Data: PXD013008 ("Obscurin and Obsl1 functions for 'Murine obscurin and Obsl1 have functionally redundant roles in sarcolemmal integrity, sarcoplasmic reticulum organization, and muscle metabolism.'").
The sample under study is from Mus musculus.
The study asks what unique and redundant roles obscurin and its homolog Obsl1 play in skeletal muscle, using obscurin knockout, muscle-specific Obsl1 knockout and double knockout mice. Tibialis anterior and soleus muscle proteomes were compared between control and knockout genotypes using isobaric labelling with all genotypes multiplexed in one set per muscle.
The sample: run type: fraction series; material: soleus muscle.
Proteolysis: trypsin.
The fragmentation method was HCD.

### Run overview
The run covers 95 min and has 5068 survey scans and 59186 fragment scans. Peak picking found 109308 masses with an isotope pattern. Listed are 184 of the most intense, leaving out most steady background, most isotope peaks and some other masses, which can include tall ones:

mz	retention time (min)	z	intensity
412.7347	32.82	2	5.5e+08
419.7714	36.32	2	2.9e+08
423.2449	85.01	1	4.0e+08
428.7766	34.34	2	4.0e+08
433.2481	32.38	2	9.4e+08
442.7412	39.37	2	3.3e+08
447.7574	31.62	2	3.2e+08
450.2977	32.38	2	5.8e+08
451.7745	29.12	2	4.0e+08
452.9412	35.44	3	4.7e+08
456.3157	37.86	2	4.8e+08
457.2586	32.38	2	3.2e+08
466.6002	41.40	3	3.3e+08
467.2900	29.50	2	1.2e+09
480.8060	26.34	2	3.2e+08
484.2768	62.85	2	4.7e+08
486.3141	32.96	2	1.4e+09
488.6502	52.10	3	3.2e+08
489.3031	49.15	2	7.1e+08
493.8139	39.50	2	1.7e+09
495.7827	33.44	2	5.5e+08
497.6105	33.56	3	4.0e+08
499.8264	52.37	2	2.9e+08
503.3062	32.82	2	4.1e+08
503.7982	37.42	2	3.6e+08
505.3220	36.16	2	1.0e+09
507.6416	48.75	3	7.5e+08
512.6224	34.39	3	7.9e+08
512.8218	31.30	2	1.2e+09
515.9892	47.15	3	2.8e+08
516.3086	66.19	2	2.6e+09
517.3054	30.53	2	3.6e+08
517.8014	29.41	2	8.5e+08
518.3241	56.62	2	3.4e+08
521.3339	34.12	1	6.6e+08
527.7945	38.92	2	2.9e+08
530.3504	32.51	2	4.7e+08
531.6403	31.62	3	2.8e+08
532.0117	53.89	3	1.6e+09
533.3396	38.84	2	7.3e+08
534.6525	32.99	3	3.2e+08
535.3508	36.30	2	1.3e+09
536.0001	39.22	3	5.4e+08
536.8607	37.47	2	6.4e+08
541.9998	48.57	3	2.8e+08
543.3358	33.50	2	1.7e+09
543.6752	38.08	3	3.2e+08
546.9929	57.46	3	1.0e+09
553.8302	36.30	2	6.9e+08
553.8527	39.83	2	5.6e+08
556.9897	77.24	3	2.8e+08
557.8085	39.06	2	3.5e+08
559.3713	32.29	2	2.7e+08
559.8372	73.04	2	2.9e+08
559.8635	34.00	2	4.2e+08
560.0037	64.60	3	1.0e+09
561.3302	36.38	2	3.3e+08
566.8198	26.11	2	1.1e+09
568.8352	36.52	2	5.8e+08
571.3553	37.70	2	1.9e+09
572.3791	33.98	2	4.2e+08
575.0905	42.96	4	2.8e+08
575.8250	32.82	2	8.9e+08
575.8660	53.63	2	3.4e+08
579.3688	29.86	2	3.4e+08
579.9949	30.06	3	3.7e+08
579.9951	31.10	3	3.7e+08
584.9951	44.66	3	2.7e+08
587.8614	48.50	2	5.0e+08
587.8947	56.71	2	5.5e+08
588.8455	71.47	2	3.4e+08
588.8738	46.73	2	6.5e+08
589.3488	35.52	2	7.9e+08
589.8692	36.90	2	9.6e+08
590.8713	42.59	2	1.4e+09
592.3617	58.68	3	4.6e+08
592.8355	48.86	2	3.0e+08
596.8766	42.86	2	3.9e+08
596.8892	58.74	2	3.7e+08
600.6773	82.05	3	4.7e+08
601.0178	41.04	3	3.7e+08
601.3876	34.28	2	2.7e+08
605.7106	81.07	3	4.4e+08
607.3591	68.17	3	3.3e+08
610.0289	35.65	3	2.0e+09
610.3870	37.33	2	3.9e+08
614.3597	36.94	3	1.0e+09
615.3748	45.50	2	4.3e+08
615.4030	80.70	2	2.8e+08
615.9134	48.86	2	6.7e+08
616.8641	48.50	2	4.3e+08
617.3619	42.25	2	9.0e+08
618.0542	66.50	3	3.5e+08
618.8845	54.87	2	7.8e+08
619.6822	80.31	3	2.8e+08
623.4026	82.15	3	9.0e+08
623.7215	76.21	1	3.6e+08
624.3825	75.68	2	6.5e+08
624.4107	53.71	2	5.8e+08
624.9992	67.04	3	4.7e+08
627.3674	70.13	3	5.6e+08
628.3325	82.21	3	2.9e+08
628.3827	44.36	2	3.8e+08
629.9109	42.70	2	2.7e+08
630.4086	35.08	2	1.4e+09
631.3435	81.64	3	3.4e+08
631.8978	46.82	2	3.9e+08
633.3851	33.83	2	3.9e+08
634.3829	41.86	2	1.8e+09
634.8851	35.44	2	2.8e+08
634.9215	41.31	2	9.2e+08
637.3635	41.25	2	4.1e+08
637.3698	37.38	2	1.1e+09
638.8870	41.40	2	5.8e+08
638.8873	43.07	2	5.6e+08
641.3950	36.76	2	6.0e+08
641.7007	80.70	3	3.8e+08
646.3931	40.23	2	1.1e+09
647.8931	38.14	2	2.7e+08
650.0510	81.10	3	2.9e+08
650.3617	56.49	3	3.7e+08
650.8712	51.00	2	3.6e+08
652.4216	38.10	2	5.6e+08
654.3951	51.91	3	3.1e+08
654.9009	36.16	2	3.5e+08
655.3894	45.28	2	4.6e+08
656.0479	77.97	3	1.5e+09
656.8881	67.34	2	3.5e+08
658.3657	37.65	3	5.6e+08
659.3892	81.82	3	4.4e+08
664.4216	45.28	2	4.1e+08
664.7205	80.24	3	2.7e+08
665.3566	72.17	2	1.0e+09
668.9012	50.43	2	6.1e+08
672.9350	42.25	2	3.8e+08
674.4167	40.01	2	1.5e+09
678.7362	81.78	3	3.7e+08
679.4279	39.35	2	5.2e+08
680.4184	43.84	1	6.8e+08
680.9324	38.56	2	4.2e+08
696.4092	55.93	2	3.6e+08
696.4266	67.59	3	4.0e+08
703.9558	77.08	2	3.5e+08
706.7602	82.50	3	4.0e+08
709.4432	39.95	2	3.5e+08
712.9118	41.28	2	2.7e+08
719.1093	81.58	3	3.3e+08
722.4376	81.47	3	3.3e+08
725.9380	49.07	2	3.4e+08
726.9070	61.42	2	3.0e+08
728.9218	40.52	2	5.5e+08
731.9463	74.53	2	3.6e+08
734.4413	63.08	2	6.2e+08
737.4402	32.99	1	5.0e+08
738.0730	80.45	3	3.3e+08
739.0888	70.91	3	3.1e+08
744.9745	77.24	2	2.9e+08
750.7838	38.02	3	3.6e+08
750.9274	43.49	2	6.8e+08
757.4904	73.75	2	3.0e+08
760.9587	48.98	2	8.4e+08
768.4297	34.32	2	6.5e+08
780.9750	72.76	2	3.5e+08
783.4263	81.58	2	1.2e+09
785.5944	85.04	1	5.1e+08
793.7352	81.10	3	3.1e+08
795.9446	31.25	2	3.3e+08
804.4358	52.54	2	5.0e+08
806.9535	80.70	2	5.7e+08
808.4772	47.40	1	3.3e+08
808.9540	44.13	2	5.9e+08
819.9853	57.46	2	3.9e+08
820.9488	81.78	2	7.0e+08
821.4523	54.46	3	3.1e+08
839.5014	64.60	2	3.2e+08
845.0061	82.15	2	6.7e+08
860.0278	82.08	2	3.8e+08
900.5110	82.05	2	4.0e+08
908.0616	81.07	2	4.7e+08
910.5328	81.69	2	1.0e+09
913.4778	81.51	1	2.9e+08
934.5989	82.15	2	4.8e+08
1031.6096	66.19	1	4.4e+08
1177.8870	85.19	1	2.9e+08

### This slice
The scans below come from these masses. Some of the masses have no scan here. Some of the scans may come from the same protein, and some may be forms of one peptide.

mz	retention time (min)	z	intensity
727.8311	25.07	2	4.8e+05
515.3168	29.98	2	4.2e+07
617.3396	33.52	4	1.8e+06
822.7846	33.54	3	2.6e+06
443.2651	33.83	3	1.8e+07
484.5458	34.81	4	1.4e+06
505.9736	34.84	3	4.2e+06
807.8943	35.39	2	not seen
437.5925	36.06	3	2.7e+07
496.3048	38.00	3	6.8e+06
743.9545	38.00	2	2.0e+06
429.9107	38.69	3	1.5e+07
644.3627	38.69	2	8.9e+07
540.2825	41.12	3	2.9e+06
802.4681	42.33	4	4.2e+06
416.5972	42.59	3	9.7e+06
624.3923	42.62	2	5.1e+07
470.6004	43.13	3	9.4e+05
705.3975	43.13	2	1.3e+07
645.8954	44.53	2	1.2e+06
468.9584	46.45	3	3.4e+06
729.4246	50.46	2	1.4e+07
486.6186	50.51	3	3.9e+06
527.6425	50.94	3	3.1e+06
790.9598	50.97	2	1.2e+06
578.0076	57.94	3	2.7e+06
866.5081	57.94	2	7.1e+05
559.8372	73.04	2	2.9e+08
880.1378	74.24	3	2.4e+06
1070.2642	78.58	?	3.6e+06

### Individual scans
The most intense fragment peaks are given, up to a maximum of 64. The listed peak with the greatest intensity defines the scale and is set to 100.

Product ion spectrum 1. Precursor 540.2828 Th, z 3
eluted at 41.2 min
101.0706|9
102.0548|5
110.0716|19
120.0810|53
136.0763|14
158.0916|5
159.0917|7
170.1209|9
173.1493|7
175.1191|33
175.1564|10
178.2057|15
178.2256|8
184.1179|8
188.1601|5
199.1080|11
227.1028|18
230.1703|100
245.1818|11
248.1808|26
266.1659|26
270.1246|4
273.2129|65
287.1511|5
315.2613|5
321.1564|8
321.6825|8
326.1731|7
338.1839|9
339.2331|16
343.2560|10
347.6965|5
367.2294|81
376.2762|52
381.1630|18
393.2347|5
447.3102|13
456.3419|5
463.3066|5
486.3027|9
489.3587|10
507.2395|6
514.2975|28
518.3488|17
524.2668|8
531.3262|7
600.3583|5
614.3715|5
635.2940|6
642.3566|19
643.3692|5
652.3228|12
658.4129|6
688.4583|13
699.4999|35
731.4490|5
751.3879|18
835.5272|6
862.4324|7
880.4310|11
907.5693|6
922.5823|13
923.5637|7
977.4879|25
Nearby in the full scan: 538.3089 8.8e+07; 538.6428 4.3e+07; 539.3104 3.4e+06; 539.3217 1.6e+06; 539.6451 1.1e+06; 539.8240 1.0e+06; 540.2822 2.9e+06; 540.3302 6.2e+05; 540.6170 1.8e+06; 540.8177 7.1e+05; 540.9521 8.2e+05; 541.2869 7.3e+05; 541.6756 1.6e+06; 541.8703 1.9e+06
Explained peaks: 175.1191 = y1, 338.1839 = y2, 524.2668 = y3, 652.3228 = y4, 751.3879 = y5, 880.4310 = y6, 977.4879 = y7, 367.2294 = b1, 184.1179 = b1(2+), 514.2975 = b2, 642.3566 = b3, 321.6825 = b3(2+), 158.0916 = y1-NH3, 321.1564 = y2-NH3, 507.2395 = y3-NH3, 635.2940 = y4-NH3, 339.2331 = a1, 486.3027 = a2, 199.1080 = internal-PE-CO, 227.1028 = internal-PE, 326.1731 = internal-PEV, 101.0706 = Imm-Q, 102.0548 = Imm-E, 110.0716 = Imm-H, 120.0810 = Imm-F, 136.0763 = Imm-Y, 159.0917 = Imm-W, 230.1703 = tag ion
Possible identities:
  [TMT6plex]-HFQPEVQWYR [0.99]

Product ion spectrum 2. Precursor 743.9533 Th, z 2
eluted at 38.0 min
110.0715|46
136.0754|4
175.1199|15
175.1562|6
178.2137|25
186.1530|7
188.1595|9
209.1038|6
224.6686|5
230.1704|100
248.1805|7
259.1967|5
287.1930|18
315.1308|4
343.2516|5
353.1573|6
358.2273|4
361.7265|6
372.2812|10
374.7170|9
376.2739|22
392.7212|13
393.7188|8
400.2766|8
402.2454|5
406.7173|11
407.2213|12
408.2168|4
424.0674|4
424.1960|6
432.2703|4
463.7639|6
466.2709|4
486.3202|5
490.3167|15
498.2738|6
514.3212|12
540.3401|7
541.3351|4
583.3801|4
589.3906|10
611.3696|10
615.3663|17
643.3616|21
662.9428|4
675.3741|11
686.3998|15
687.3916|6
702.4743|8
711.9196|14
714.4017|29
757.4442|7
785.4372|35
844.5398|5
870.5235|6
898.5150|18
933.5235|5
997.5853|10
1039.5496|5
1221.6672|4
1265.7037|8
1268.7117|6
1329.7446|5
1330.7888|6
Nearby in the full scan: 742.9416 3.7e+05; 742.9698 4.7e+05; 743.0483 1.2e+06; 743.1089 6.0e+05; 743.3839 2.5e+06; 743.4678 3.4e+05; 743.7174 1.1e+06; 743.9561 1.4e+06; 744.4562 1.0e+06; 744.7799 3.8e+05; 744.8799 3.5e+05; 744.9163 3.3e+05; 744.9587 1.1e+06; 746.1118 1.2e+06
Explained peaks: 376.2739 = y1, 490.3167 = y2, 589.3906 = y3, 702.4743 = y4, 844.5398 = y6, 287.1930 = b1, 400.2766 = b2, 514.3212 = b3, 643.3616 = b4, 714.4017 = b5, 785.4372 = b6, 898.5150 = b7, 997.5853 = b8, 259.1967 = a1, 372.2812 = a2, 486.3202 = a3, 615.3663 = a4, 686.3998 = a5, 757.4442 = a6, 870.5235 = a7, 315.1308 = internal-NEA, 230.1704 = tag ion
Possible identities:
  [TMT6plex]-GLNEAAIVNK[TMT6plex] [0.99]

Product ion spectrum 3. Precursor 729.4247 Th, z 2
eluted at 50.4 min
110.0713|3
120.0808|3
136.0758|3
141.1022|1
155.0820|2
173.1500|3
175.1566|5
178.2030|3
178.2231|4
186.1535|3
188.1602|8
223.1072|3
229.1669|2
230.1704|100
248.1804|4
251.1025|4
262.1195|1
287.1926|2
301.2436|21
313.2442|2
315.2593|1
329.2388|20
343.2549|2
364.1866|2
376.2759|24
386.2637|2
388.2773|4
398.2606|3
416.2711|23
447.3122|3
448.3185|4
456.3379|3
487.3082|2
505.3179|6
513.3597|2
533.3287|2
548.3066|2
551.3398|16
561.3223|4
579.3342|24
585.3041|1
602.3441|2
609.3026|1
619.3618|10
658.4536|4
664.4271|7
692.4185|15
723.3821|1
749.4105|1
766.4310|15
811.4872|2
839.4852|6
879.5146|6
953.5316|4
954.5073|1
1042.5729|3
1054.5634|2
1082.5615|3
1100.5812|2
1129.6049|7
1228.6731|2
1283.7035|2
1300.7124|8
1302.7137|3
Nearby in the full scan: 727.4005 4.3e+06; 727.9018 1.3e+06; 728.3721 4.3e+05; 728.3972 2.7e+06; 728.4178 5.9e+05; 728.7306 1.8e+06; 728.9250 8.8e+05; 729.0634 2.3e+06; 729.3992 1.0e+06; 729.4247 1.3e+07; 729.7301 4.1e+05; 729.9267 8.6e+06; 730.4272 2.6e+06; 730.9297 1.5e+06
Explained peaks: 376.2759 = y1, 505.3179 = y2, 619.3618 = y3, 766.4310 = y4, 879.5146 = y5, 1042.5729 = y6, 1129.6049 = y7, 329.2388 = b1, 416.2711 = b2, 579.3342 = b3, 692.4185 = b4, 839.4852 = b5, 953.5316 = b6, 487.3082 = y2-H2O, 749.4105 = y4-NH3, 398.2606 = b2-H2O, 561.3223 = b3-H2O, 301.2436 = a1, 388.2773 = a2, 551.3398 = a3, 664.4271 = a4, 811.4872 = a5, 223.1072 = internal-SY-CO, 251.1025 = internal-SY, 262.1195 = internal-FN, 364.1866 = internal-SYI, 120.0808 = Imm-F, 136.0758 = Imm-Y, 230.1704 = tag ion
Possible identities:
  [TMT6plex]-VSYIFNEK[TMT6plex] [0.99]

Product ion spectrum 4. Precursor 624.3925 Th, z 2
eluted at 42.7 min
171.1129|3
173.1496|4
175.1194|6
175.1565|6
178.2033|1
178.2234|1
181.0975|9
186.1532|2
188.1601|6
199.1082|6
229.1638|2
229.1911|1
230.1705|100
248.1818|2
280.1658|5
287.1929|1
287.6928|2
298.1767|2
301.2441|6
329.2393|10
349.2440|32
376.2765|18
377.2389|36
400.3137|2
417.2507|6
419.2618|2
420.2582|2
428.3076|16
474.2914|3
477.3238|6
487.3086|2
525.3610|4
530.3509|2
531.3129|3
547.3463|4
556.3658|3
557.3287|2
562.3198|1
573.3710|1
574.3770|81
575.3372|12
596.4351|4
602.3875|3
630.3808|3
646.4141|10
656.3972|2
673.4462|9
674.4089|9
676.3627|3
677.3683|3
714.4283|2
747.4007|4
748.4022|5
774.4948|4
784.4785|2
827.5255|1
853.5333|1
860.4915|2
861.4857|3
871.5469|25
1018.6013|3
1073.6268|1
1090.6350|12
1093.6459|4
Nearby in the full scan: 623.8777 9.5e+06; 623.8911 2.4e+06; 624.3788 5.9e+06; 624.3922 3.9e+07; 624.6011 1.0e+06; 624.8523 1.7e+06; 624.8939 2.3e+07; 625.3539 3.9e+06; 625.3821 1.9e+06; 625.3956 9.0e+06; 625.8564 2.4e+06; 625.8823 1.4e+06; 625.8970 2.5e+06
Explained peaks: 376.2765 = y1, 477.3238 = y2, 574.3770 = y3, 673.4462 = y4, 774.4948 = y5, 871.5469 = y6, 377.2389 = b1, 474.2914 = b2, 575.3372 = b3, 674.4089 = b4, 556.3658 = y3-H2O, 853.5333 = y6-H2O, 557.3287 = b3-H2O, 656.3972 = b4-H2O, 349.2440 = a1, 547.3463 = a3, 646.4141 = a4, 171.1129 = internal-PT-CO, 181.0975 = internal-PT-H2O, 199.1082 = internal-PT, 280.1658 = internal-PTV-H2O, 298.1767 = internal-PTV, 230.1705 = tag ion
Possible identities:
  [TMT6plex]-FPTVPTK[TMT6plex] [0.99]

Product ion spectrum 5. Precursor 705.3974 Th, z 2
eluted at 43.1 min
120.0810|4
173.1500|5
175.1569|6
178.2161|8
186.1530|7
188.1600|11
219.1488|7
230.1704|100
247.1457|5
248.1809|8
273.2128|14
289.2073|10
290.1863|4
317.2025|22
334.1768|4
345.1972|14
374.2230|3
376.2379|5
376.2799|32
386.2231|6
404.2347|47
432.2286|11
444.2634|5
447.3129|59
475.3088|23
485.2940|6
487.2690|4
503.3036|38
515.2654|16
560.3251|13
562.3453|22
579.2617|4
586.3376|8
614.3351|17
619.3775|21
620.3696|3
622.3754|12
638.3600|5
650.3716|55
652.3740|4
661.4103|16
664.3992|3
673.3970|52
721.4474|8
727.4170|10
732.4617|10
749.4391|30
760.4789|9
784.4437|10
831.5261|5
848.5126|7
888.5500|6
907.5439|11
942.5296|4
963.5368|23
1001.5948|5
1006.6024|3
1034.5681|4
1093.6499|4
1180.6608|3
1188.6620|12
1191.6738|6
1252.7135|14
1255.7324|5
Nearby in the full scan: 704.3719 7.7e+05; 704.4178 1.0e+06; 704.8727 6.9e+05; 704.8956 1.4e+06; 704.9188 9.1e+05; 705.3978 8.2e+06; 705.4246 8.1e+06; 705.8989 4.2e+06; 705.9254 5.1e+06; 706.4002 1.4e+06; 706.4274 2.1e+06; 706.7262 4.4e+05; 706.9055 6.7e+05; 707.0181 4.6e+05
Explained peaks: 376.2799 = y1, 562.3453 = y2, 619.3775 = y3, 732.4617 = y4, 831.5261 = y5, 345.1972 = b1, 432.2286 = b2, 579.2617 = b3, 1001.5948 = y7-CH4SO, 515.2654 = b3-CH4SO, 614.3351 = b4-CH4SO, 727.4170 = b5-CH4SO, 784.4437 = b6-CH4SO, 317.2025 = a1, 404.2347 = a2, 673.3970 = precursor-CH4SO(2+), 230.1704 = tag ion
Possible identities:
  [TMT6plex]-DSM[Oxidation]VLGWK[TMT6plex] [0.99]
Another precursor seems to contribute: [TMT6plex]-SSVFVVDAK[TMT6plex], 2+, precursor 705.42. Ions: 447.3129 = y2, 503.3036 = b3, 650.3716 = b4, 661.4103 = y4, 749.4391 = b5, 760.4789 = y5, 848.5126 = b6, 907.5439 = y6, 963.5368 = b7, 1034.5681 = b8, 1093.6499 = y8

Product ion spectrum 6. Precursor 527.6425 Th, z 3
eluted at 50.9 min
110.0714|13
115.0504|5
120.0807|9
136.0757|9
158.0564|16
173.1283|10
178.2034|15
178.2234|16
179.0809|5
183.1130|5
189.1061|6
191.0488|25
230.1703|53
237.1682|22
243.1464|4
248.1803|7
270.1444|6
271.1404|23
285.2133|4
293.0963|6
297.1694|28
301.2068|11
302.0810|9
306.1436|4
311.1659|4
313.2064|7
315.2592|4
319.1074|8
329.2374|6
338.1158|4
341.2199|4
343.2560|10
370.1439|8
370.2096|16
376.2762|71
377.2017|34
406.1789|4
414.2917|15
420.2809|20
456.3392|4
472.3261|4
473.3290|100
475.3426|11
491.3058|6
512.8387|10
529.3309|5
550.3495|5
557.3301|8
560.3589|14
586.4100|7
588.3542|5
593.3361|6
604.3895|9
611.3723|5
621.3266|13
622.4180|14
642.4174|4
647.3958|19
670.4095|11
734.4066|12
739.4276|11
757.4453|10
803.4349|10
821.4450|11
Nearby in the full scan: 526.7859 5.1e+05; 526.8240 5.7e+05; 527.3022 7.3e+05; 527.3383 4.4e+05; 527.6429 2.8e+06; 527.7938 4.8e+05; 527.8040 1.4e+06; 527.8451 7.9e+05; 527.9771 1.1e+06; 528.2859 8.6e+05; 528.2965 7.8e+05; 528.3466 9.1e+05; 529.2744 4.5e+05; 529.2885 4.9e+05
Explained peaks: 376.2762 = y1, 473.3290 = y2, 237.1682 = y2(2+), 560.3589 = y3, 647.3958 = y4, 377.2017 = b1, 621.3266 = b3, 734.4066 = b4, 821.4450 = b5, 557.3301 = b3-CH4SO, 670.4095 = b4-CH4SO, 757.4453 = b5-CH4SO, 803.4349 = b5-H2O, 593.3361 = a3, 120.0807 = Imm-F, 230.1703 = tag ion
Possible identities:
  [TMT6plex]-M[Oxidation]PFLSISSPK[TMT6plex] [0.99]

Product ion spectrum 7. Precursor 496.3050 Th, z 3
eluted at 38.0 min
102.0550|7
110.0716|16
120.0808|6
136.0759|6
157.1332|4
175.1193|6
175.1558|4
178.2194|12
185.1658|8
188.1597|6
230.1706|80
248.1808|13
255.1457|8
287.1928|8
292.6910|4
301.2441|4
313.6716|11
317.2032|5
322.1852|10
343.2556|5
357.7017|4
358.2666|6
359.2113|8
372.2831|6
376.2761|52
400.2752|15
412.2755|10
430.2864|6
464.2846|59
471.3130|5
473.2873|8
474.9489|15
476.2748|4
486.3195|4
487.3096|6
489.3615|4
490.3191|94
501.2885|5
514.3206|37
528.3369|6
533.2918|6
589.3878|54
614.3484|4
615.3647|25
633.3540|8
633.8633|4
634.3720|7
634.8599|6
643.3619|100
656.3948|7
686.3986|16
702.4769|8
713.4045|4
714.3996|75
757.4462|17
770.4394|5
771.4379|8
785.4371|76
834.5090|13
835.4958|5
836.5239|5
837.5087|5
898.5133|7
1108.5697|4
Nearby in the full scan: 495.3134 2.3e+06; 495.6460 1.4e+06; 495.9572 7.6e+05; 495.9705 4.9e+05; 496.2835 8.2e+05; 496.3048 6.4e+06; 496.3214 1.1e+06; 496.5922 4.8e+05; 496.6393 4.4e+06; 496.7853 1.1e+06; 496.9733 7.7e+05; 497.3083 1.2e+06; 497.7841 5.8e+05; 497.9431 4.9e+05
Same neutral mass as scan 2, at another charge and at about the same time. The peaks in common include that scan's b4, b5, b6, b7, y1, y2, y3 and y4.
Explained peaks: 376.2761 = y1, 490.3191 = y2, 589.3878 = y3, 702.4769 = y4, 287.1928 = b1, 400.2752 = b2, 514.3206 = b3, 643.3619 = b4, 714.3996 = b5, 785.4371 = b6, 898.5133 = b7, 358.2666 = y1-H2O, 372.2831 = a2, 486.3195 = a3, 615.3647 = a4, 757.4462 = a6, 102.0550 = Imm-E, 230.1706 = tag ion
Possible identities:
  [TMT6plex]-GLNEAAIVNK[TMT6plex] [0.99]

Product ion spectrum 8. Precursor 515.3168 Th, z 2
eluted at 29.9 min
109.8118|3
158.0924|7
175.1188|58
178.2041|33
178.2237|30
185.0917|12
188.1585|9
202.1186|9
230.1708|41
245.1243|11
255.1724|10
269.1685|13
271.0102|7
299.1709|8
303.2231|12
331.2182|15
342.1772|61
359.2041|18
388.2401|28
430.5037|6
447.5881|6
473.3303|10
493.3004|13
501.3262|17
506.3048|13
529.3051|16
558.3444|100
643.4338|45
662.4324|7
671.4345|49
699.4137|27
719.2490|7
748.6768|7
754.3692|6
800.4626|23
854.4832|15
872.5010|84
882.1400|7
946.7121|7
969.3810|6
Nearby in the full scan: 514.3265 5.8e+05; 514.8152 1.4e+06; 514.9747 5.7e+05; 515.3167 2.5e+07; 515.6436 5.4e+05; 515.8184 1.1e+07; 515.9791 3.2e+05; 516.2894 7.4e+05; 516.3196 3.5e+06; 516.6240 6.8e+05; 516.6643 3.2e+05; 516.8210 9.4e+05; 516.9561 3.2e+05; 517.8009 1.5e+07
Explained peaks: 175.1188 = y1, 359.2041 = y3, 529.3051 = y5, 699.4137 = y7, 331.2182 = b1, 388.2401 = b2, 501.3262 = b3, 558.3444 = b4, 671.4345 = b5, 158.0924 = y1-NH3, 245.1243 = y2-NH3, 342.1772 = y3-NH3, 303.2231 = a1, 473.3303 = a3, 643.4338 = a5, 506.3048 = precursor-H2O(2+), 185.0917 = internal-PS, 230.1708 = tag ion
Possible identities:
  [TMT6plex]-TGIGLPSR [0.99]

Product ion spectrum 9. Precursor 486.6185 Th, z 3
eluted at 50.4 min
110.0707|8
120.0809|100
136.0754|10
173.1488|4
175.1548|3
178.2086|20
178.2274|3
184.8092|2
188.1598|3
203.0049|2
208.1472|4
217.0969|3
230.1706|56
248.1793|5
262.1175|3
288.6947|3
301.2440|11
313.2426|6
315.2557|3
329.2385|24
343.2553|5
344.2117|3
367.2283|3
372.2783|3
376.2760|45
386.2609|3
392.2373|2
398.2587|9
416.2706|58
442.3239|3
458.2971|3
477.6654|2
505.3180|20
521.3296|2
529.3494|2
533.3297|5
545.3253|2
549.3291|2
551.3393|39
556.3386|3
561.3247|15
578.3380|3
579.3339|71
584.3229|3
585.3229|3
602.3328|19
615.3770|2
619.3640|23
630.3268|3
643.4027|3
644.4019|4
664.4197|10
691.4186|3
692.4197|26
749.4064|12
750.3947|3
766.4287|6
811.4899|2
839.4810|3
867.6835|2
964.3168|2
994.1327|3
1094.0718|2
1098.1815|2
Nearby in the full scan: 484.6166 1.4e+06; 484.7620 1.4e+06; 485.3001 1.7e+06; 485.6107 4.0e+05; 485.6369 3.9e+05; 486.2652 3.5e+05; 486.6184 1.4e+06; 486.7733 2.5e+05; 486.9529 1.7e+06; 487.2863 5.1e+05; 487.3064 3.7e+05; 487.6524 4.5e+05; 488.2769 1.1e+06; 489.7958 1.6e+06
The same neutral mass as scan 3, in a different charge state and at about the same time. Recurring here: that scan's b2, b3, b4, b5, y1, y2, y3 and y4.
Explained peaks: 376.2760 = y1, 505.3180 = y2, 619.3640 = y3, 766.4287 = y4, 329.2385 = b1, 416.2706 = b2, 579.3339 = b3, 692.4197 = b4, 839.4810 = b5, 602.3328 = y3-NH3, 749.4064 = y4-NH3, 398.2587 = b2-H2O, 561.3247 = b3-H2O, 301.2440 = a1, 551.3393 = a3, 664.4197 = a4, 811.4899 = a5, 262.1175 = internal-FN, 120.0809 = Imm-F, 136.0754 = Imm-Y, 230.1706 = tag ion
Possible identities:
  [TMT6plex]-VSYIFNEK[TMT6plex] [0.99]

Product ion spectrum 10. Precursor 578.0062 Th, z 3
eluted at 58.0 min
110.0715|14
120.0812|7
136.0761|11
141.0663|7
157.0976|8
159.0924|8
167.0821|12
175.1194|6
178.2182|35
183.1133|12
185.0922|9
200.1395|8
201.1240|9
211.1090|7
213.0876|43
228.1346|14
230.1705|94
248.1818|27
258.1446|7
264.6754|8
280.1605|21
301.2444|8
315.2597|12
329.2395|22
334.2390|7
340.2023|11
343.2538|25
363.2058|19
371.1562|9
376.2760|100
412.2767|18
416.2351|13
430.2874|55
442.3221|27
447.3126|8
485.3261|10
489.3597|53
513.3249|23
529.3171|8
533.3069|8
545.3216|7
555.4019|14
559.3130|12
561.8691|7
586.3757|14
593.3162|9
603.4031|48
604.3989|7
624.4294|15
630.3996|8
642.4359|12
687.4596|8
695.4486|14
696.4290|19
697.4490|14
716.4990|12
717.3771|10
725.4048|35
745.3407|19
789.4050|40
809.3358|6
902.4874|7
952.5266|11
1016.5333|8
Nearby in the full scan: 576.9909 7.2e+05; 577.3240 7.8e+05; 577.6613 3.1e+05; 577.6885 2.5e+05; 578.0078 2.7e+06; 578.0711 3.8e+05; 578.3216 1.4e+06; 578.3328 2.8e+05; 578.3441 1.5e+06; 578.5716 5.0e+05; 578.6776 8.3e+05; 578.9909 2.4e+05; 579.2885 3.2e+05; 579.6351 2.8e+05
Explained peaks: 376.2760 = y1, 489.3597 = y2, 603.4031 = y3, 716.4990 = y4, 343.2538 = b1, 430.2874 = b2, 789.4050 = b5, 902.4874 = b6, 1016.5333 = b7, 586.3757 = y3-NH3, 412.2767 = b2-H2O, 513.3249 = b3-CH4SO, 559.3130 = b3-H2O, 725.4048 = b5-CH4SO, 952.5266 = b7-CH4SO, 315.2597 = a1, 230.1705 = tag ion
Possible identities:
  [TMT6plex]-ISM[Oxidation]PDLNLNLK[TMT6plex] [0.99]

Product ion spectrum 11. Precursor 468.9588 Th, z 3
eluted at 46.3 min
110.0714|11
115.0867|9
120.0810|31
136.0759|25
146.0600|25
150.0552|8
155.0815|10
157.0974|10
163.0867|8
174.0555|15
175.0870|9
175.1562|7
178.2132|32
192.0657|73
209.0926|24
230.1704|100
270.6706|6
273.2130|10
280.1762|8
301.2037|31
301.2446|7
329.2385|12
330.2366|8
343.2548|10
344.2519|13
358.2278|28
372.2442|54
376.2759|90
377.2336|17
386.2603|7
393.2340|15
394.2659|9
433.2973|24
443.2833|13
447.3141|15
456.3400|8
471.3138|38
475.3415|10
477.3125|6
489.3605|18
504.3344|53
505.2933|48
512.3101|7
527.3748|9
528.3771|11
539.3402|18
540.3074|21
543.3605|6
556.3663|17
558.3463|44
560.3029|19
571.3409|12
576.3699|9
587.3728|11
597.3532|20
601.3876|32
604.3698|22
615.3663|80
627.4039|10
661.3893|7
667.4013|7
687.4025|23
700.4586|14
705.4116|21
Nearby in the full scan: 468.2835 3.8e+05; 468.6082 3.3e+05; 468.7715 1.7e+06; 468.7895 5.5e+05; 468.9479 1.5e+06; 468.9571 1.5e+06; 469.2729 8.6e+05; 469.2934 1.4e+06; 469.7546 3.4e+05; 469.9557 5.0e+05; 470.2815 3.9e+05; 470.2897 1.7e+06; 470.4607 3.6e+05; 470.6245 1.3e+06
Explained peaks: 376.2759 = y1, 447.3141 = y2, 504.3344 = y3, 601.3876 = y4, 700.4586 = y5, 377.2336 = b1, 505.2933 = b2, 604.3698 = b3, 705.4116 = b4, 687.4025 = b4-H2O, 576.3699 = a3, 120.0810 = Imm-F, 230.1704 = tag ion
Possible identities:
  [TMT6plex]-FQVTVPGAK[TMT6plex] [0.99]

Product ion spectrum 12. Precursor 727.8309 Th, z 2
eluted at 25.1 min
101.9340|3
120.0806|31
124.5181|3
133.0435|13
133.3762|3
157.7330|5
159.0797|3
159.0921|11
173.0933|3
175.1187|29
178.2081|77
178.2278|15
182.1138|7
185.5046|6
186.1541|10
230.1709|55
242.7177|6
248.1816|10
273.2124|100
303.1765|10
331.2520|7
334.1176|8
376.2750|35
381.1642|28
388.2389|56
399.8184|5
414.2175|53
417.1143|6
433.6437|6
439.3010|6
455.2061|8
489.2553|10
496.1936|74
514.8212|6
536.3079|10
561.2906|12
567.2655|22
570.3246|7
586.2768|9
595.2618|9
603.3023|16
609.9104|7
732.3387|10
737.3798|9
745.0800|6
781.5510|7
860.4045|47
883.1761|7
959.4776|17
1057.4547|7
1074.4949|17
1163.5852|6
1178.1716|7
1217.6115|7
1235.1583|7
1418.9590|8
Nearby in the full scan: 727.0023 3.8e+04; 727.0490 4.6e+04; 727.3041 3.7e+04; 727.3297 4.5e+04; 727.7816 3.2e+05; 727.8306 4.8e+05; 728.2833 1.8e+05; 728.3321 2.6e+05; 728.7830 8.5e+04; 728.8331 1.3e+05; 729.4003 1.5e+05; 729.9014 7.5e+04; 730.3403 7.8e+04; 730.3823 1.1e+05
Explained peaks: 175.1187 = y1, 303.1765 = y2, 489.2553 = y3, 603.3023 = y4, 732.3387 = y5, 860.4045 = y7, 959.4776 = y8, 1074.4949 = y9, 381.1642 = b1, 496.1936 = b2, 595.2618 = b3, 586.2768 = y4-NH3, 1057.4547 = y9-NH3, 567.2655 = a3, 159.0921 = Imm-W, 230.1709 = tag ion
Possible identities:
  [TMT6plex]-C[Trioxidation]DVGAENWQR [0.90]

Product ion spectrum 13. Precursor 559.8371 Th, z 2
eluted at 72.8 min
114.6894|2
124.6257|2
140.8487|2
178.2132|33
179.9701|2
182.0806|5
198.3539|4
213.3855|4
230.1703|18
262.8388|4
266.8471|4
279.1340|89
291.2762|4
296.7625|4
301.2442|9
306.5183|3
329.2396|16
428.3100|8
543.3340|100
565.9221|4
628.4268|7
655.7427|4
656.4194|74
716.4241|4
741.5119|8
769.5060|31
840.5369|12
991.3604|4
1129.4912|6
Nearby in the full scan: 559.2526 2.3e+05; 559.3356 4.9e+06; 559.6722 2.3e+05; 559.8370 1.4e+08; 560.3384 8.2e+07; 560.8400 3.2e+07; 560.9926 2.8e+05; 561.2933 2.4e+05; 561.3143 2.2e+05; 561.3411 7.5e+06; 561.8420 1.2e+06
Explained peaks: none
Possible identities: no confident match

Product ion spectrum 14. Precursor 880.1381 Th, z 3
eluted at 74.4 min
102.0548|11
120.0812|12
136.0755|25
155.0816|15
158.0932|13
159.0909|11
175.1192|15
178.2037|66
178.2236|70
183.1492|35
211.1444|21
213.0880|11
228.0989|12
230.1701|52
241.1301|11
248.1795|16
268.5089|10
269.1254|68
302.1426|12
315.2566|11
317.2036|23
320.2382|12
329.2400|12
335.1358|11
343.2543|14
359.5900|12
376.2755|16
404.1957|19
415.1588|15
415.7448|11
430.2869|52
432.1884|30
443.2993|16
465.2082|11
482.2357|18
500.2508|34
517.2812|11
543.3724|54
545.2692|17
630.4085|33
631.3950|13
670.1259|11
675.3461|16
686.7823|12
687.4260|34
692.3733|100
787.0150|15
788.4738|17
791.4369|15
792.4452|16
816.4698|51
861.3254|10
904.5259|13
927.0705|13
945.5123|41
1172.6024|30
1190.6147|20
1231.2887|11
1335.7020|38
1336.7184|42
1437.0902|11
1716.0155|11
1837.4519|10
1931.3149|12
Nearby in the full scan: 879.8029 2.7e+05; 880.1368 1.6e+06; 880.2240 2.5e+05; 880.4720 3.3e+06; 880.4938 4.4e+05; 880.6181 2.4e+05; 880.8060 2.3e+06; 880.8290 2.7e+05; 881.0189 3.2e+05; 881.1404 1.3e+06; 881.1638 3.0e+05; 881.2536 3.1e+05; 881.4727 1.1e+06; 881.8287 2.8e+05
Explained peaks: 175.1192 = y1, 482.2357 = y4, 692.3733 = y6, 791.4369 = y7, 904.5259 = y8, 1335.7020 = y12, 317.2036 = b1, 430.2869 = b2, 543.3724 = b3, 630.4085 = b4, 687.4260 = b5, 816.4698 = b6, 945.5123 = b7, 1190.6147 = b10, 158.0932 = y1-NH3, 302.1426 = y3-NH3, 465.2082 = y4-NH3, 675.3461 = y6-NH3, 1172.6024 = b10-H2O, 788.4738 = a6, 155.0816 = internal-PG, 183.1492 = internal-LP-CO, 211.1444 = internal-LP, 269.1254 = internal-PGN, 335.1358 = internal-GNY, 432.1884 = internal-PGNY, 545.2692 = internal-PGNYL, 102.0548 = Imm-E, 136.0755 = Imm-Y, 230.1701 = tag ion
Possible identities:
  [TMT6plex]-SLLSGEETGSLPGNYLVPIYSGR [0.99]

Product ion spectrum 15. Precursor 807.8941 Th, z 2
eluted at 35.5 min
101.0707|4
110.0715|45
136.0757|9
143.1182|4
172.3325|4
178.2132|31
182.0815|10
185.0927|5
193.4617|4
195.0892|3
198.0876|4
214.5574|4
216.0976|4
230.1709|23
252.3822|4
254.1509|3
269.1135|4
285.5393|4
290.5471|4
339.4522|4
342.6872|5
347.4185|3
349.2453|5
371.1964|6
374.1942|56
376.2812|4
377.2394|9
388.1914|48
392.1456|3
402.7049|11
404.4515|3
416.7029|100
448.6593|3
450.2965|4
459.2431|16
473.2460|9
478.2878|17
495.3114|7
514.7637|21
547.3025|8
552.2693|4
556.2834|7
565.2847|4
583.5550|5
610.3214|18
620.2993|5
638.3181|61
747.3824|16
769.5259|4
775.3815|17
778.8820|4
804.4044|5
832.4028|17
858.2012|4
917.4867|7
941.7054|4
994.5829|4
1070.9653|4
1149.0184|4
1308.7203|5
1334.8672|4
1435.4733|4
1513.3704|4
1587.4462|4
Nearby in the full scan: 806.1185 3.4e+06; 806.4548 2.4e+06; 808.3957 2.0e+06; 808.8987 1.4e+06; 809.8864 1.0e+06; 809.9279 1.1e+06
Explained peaks: 182.0815 = y1, 269.1135 = y2, 377.2394 = b1, 478.2878 = b2, 638.3181 = b3, 775.3815 = b4, 832.4028 = b5, 473.2460 = b6(2+), 514.7637 = b7-H2O(2+), 565.2847 = b8-H2O(2+), 349.2453 = a1, 450.2965 = a2, 610.3214 = a3, 747.3824 = a4, 804.4044 = a5, 101.0707 = Imm-Q, 110.0715 = Imm-H, 136.0757 = Imm-Y, 230.1709 = tag ion
Possible identities:
  [TMT6plex]-FTC[Carbamidomethyl]HGLTTAQSY [0.99]

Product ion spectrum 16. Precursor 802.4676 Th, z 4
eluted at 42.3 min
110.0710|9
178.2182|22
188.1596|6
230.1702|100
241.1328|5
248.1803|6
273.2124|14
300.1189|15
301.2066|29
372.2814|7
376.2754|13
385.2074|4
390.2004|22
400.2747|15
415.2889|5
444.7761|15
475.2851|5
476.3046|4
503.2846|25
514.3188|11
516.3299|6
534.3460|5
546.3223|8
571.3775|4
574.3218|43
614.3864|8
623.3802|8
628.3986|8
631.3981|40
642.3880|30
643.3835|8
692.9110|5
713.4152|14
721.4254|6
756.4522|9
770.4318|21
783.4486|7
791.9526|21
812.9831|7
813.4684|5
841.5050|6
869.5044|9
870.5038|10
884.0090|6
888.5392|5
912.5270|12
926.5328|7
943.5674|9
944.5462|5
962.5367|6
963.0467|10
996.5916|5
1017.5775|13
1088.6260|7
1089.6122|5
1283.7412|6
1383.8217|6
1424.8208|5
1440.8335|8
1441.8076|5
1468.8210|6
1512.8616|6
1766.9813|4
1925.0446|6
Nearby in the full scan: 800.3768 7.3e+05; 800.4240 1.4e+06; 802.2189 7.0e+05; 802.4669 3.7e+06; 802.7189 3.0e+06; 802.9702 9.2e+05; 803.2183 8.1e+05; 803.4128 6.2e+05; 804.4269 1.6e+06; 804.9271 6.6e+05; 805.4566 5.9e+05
Explained peaks: 376.2754 = y1, 534.3460 = y3, 631.3981 = y4, 888.5392 = y6, 444.7761 = y6(2+), 1017.5775 = y7, 1088.6260 = y8, 1383.8217 = y11, 1440.8335 = y12, 756.4522 = y13(2+), 812.9831 = y14(2+), 870.5038 = y15(2+), 962.5367 = y17(2+), 301.2066 = b1, 400.2747 = b2, 514.3188 = b3, 642.3880 = b4, 713.4152 = b5, 770.4318 = b6, 869.5044 = b7, 926.5328 = b8, 791.9526 = b12(2+), 884.0090 = b14(2+), 912.5270 = b15(2+), 944.5462 = b25(3+), 516.3299 = y3-H2O, 783.4486 = b12-NH3(2+), 273.2124 = a1, 372.2814 = a2, 614.3864 = a4, 841.5050 = a7, 300.1189 = internal-PSD, 415.2889 = internal-GK[TMT6plex], 571.3775 = internal-GVGK[TMT6plex], 230.1702 = tag ion, 963.0467 = y17(2+) 13C
Possible identities:
  [TMT6plex]-AVNQAGVGK[TMT6plex]PSDLAGPVVAETRPGTK[TMT6plex] [0.99]

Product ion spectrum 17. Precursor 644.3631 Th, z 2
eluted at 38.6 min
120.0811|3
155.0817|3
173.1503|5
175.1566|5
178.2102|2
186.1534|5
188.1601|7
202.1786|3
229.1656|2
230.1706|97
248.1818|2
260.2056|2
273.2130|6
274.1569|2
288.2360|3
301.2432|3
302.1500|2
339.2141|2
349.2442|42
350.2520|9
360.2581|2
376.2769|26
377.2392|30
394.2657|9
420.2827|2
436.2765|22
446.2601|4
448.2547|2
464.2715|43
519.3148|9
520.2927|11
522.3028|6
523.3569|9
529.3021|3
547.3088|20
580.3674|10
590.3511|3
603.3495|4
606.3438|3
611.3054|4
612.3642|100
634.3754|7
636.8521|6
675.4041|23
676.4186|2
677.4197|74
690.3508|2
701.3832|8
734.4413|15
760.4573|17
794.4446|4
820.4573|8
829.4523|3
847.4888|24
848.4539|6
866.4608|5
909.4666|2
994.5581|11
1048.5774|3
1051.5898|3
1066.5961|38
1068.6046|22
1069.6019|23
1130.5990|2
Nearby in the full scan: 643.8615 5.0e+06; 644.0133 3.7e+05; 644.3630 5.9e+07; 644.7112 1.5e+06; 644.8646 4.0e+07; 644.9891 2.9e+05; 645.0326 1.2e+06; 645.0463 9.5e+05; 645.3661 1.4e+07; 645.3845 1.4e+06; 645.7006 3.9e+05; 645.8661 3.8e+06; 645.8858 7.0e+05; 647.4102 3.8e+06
Explained peaks: 376.2769 = y1, 580.3674 = y3, 677.4197 = y4, 339.2141 = y4(2+), 377.2392 = b1, 464.2715 = b2, 611.3054 = b3, 760.4573 = y5-CH4SO, 847.4888 = y6-CH4SO, 446.2601 = b2-H2O, 547.3088 = b3-CH4SO, 690.3508 = b4-H2O, 701.3832 = b5-CH4SO, 848.4539 = b6-CH4SO, 349.2442 = a1, 436.2765 = a2, 612.3642 = precursor-CH4SO(2+), 302.1500 = internal-PGF, 120.0811 = Imm-F, 230.1706 = tag ion
Possible identities:
  [TMT6plex]-FSM[Oxidation]PGFK[TMT6plex] [0.99]

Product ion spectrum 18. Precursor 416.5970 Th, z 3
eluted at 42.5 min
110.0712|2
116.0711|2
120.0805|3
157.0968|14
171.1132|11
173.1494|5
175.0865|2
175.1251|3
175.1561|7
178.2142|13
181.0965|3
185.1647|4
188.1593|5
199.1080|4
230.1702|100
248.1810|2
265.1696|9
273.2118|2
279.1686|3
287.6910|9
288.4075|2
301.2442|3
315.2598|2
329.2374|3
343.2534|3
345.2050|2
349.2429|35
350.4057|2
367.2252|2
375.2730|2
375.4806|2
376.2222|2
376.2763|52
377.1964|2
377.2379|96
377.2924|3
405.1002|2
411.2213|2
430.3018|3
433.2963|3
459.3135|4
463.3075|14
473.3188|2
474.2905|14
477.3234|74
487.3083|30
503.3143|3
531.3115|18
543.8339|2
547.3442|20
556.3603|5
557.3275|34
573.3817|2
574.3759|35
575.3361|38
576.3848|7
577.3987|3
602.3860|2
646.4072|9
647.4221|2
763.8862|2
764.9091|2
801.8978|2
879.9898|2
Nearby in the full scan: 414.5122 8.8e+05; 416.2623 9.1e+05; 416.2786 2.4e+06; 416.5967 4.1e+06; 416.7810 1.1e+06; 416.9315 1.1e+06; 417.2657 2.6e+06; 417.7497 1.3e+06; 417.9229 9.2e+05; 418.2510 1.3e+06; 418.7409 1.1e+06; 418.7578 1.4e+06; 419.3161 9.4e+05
Same neutral mass as scan 4, at another charge and at about the same time. Shared peaks include that scan's b1, b2, b3, y1, y2 and y3.
Explained peaks: 376.2763 = y1, 477.3234 = y2, 574.3759 = y3, 287.6910 = y3(2+), 377.2379 = b1, 474.2905 = b2, 575.3361 = b3, 459.3135 = y2-H2O, 556.3603 = y3-H2O, 557.3275 = b3-H2O, 349.2429 = a1, 547.3442 = a3, 171.1132 = internal-PT-CO, 181.0965 = internal-PT-H2O, 199.1080 = internal-PT, 120.0805 = Imm-F, 230.1702 = tag ion
Possible identities:
  [TMT6plex]-FPTVPTK[TMT6plex] [0.95]

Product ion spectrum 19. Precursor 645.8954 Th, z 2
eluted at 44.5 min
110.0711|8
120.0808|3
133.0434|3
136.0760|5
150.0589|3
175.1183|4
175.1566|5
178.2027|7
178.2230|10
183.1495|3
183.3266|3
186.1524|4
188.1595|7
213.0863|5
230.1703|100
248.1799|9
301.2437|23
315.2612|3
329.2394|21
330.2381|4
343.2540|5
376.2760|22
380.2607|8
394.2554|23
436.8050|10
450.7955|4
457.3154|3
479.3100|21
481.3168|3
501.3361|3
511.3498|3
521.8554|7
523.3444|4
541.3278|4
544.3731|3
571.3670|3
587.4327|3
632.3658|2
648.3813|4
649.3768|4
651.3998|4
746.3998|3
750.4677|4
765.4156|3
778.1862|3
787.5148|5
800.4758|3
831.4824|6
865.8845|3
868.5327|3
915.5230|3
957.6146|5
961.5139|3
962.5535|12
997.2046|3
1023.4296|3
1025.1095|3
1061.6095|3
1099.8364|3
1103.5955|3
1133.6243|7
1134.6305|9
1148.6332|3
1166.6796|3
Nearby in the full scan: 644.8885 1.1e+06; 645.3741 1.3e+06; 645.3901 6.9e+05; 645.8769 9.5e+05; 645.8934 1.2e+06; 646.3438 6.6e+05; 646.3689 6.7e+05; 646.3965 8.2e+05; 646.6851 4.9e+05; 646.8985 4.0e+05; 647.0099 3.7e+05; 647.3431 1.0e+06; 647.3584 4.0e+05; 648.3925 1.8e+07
Explained peaks: 376.2760 = y1, 523.3444 = y2, 651.3998 = y3, 750.4677 = y4, 962.5535 = y6, 329.2394 = b1, 541.3278 = b3, 915.5230 = b6, 301.2437 = a1, 120.0808 = Imm-F, 230.1703 = tag ion
Possible identities:
  [TMT6plex]-VPDVQFK[TMT6plex] [0.95]

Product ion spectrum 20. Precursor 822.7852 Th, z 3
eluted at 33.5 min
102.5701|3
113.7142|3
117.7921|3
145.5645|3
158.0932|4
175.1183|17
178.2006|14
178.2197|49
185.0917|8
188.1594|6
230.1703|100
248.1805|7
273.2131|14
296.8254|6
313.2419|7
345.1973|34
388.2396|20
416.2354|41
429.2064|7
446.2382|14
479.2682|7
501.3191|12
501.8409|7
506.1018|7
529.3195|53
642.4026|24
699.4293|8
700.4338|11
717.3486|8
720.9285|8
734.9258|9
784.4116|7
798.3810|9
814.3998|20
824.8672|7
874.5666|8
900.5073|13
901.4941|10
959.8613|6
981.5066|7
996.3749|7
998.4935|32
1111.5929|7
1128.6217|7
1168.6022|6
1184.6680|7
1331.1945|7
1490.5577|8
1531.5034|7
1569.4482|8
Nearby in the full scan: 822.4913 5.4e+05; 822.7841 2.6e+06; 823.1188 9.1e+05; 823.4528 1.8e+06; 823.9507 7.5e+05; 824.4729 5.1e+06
Explained peaks: 175.1183 = y1, 446.2382 = y4, 717.3486 = y7, 814.3998 = y8, 998.4935 = y10, 345.1973 = b1, 416.2354 = b2, 529.3195 = b3, 642.4026 = b4, 699.4293 = b5, 900.5073 = b7, 1111.5929 = b9, 734.9258 = b10(2+), 158.0932 = y1-NH3, 429.2064 = y4-NH3, 388.2396 = a2, 501.3191 = a3, 185.0917 = internal-PS, 230.1703 = tag ion
Possible identities:
  [TMT6plex]-DALLGSNPNK[TMT6plex]PSPPSSPSSR [0.99]

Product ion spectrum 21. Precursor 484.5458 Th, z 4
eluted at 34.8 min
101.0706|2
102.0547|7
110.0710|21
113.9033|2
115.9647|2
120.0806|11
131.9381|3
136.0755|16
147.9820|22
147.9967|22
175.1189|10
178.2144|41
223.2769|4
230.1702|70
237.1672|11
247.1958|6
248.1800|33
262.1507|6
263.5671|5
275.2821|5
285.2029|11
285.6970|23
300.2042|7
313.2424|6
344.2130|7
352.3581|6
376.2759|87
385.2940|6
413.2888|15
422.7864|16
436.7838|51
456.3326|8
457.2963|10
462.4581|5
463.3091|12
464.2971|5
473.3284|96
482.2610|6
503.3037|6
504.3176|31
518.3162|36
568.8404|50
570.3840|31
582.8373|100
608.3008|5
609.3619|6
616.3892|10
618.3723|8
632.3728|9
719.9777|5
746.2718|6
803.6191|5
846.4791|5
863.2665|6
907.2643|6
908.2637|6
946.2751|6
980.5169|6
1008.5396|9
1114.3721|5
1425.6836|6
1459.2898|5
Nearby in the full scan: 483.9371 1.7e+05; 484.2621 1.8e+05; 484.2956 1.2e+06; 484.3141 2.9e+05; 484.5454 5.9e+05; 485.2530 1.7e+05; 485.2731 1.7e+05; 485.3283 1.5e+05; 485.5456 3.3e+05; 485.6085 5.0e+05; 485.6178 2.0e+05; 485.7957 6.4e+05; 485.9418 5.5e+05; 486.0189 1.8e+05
Explained peaks: 376.2759 = y1, 473.3284 = y2, 237.1672 = y2(2+), 570.3840 = y3, 285.6970 = y3(2+), 436.7838 = b4(2+), 518.3162 = b5(2+), 582.8373 = b6(2+), 632.3728 = b7(2+), 102.0547 = Imm-E, 136.0755 = Imm-Y, 230.1702 = tag ion
Possible identities:
  [TMT6plex]-VK[TMT6plex]GEYEVTPPK[TMT6plex] with an M+1 precursor [0.99]

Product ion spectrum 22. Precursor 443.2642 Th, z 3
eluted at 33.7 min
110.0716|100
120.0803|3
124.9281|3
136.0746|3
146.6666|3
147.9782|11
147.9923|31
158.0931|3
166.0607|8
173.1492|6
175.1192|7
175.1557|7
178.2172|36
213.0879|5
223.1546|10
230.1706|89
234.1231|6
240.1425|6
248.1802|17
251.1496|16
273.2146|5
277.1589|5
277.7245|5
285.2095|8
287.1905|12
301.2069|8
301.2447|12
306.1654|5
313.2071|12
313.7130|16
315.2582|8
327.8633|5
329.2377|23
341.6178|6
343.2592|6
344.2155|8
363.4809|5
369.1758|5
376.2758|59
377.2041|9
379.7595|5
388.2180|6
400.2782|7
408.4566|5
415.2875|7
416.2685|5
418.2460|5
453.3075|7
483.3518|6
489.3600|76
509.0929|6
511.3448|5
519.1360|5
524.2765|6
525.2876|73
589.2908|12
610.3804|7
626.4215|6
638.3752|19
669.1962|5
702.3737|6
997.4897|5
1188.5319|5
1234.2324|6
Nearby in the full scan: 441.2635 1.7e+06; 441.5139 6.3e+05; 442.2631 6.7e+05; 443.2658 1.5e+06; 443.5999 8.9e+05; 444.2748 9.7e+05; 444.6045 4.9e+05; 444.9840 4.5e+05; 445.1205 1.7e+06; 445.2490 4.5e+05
Explained peaks: 376.2758 = y1, 489.3600 = y2, 626.4215 = y3, 313.7130 = y3(2+), 377.2041 = b1, 589.2908 = b3, 702.3737 = b4, 525.2876 = b3-CH4SO, 638.3752 = b4-CH4SO, 110.0716 = Imm-H, 230.1706 = tag ion
Possible identities:
  [TMT6plex]-M[Oxidation]PDLHLK[TMT6plex] [0.40]

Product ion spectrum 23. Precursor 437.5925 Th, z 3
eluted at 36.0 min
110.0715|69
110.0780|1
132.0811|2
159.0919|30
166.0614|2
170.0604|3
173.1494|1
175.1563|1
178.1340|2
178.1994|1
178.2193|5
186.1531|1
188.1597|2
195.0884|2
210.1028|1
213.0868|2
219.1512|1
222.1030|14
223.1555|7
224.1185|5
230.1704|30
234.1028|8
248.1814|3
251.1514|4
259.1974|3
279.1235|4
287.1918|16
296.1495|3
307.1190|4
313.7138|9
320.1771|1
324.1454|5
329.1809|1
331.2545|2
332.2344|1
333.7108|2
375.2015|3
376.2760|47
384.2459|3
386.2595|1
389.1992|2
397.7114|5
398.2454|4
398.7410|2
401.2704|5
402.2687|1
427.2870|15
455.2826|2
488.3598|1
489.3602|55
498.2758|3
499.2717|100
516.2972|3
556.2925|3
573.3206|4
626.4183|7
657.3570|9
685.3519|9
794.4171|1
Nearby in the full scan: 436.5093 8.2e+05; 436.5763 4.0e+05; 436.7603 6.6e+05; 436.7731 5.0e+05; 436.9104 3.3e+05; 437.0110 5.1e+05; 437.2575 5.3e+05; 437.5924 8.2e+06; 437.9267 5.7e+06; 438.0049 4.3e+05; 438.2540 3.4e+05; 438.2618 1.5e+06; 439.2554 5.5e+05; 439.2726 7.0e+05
Explained peaks: 376.2760 = y1, 489.3602 = y2, 626.4183 = y3, 313.7138 = y3(2+), 287.1918 = b1, 384.2459 = b2, 499.2717 = b3, 685.3519 = b4, 259.1974 = a1, 657.3570 = a4, 213.0868 = internal-PD, 223.1555 = internal-HL-CO, 251.1514 = internal-HL, 296.1495 = internal-WH-CO, 324.1454 = internal-WH, 110.0715 = Imm-H, 159.0919 = Imm-W, 230.1704 = tag ion
Possible identities:
  [TMT6plex]-GPDWHLK[TMT6plex] [0.99]

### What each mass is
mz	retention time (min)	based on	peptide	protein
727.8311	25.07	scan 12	[TMT6plex]-C[Trioxidation]DVGAENWQR	Myom1
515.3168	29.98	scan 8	[TMT6plex]-TGIGLPSR	Myom1
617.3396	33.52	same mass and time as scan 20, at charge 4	[TMT6plex]-DALLGSNPNK[TMT6plex]PSPPSSPSSR	Myom1
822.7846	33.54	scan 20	[TMT6plex]-DALLGSNPNK[TMT6plex]PSPPSSPSSR	Myom1
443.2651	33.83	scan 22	[TMT6plex]-M[Oxidation]PDLHLK[TMT6plex] (only a guess)	Ahnak, if the peptide is right
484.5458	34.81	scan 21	[TMT6plex]-VK[TMT6plex]GEYEVTPPK[TMT6plex] with an M+1 precursor	Ahnak
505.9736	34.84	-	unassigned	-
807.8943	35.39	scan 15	[TMT6plex]-FTC[Carbamidomethyl]HGLTTAQSY	Myom1
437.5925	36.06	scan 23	[TMT6plex]-GPDWHLK[TMT6plex]	Ahnak
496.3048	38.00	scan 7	[TMT6plex]-GLNEAAIVNK[TMT6plex]	Myom1
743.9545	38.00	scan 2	[TMT6plex]-GLNEAAIVNK[TMT6plex]	Myom1
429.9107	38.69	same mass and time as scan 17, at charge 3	[TMT6plex]-FSM[Oxidation]PGFK[TMT6plex]	Ahnak
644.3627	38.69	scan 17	[TMT6plex]-FSM[Oxidation]PGFK[TMT6plex]	Ahnak
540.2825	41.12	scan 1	[TMT6plex]-HFQPEVQWYR	Myom1
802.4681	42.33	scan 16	[TMT6plex]-AVNQAGVGK[TMT6plex]PSDLAGPVVAETRPGTK[TMT6plex]	Myom1
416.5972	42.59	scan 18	[TMT6plex]-FPTVPTK[TMT6plex]	Myom1
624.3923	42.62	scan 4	[TMT6plex]-FPTVPTK[TMT6plex]	Myom1
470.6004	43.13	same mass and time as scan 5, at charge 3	[TMT6plex]-DSM[Oxidation]VLGWK[TMT6plex]	Myom1
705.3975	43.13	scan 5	[TMT6plex]-DSM[Oxidation]VLGWK[TMT6plex]	Myom1
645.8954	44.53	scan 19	[TMT6plex]-VPDVQFK[TMT6plex]	Ahnak
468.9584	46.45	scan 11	[TMT6plex]-FQVTVPGAK[TMT6plex]	Ahnak
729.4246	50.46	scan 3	[TMT6plex]-VSYIFNEK[TMT6plex]	Myom1
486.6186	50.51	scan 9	[TMT6plex]-VSYIFNEK[TMT6plex]	Myom1
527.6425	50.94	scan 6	[TMT6plex]-M[Oxidation]PFLSISSPK[TMT6plex]	Ahnak
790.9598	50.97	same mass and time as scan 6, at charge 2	[TMT6plex]-M[Oxidation]PFLSISSPK[TMT6plex]	Ahnak
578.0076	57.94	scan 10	[TMT6plex]-ISM[Oxidation]PDLNLNLK[TMT6plex]	Ahnak
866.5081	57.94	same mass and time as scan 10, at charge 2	[TMT6plex]-ISM[Oxidation]PDLNLNLK[TMT6plex]	Ahnak
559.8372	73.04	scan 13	unassigned	-
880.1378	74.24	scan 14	[TMT6plex]-SLLSGEETGSLPGNYLVPIYSGR	Myom1
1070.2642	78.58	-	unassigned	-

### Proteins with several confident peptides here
- Scans 1, 2, 3, 4, 5, 7, 8, 9, 12, 14, 15, 16, 18 and 20: 11 peptides of Myomesin-1 (Myom1, Q62234). These scans cover residues 133-155, 416-425, 570-577, 656-665, 776-787, 852-871, 930-937, 1071-1080, 1099-1124, 1223-1229 and 1257-1264 of its 1667 residues.
- Scans 6, 10, 11, 17, 19, 21 and 23: 7 peptides of AHNAK nucleoprotein (Ahnak, E9Q616). These scans cover residues 246-254, 712-722, 1246-1252, 1261-1267, 2947-2957, 3133-3142 and 4287-4293 of its 5656 residues. Scan 22 may belong here too.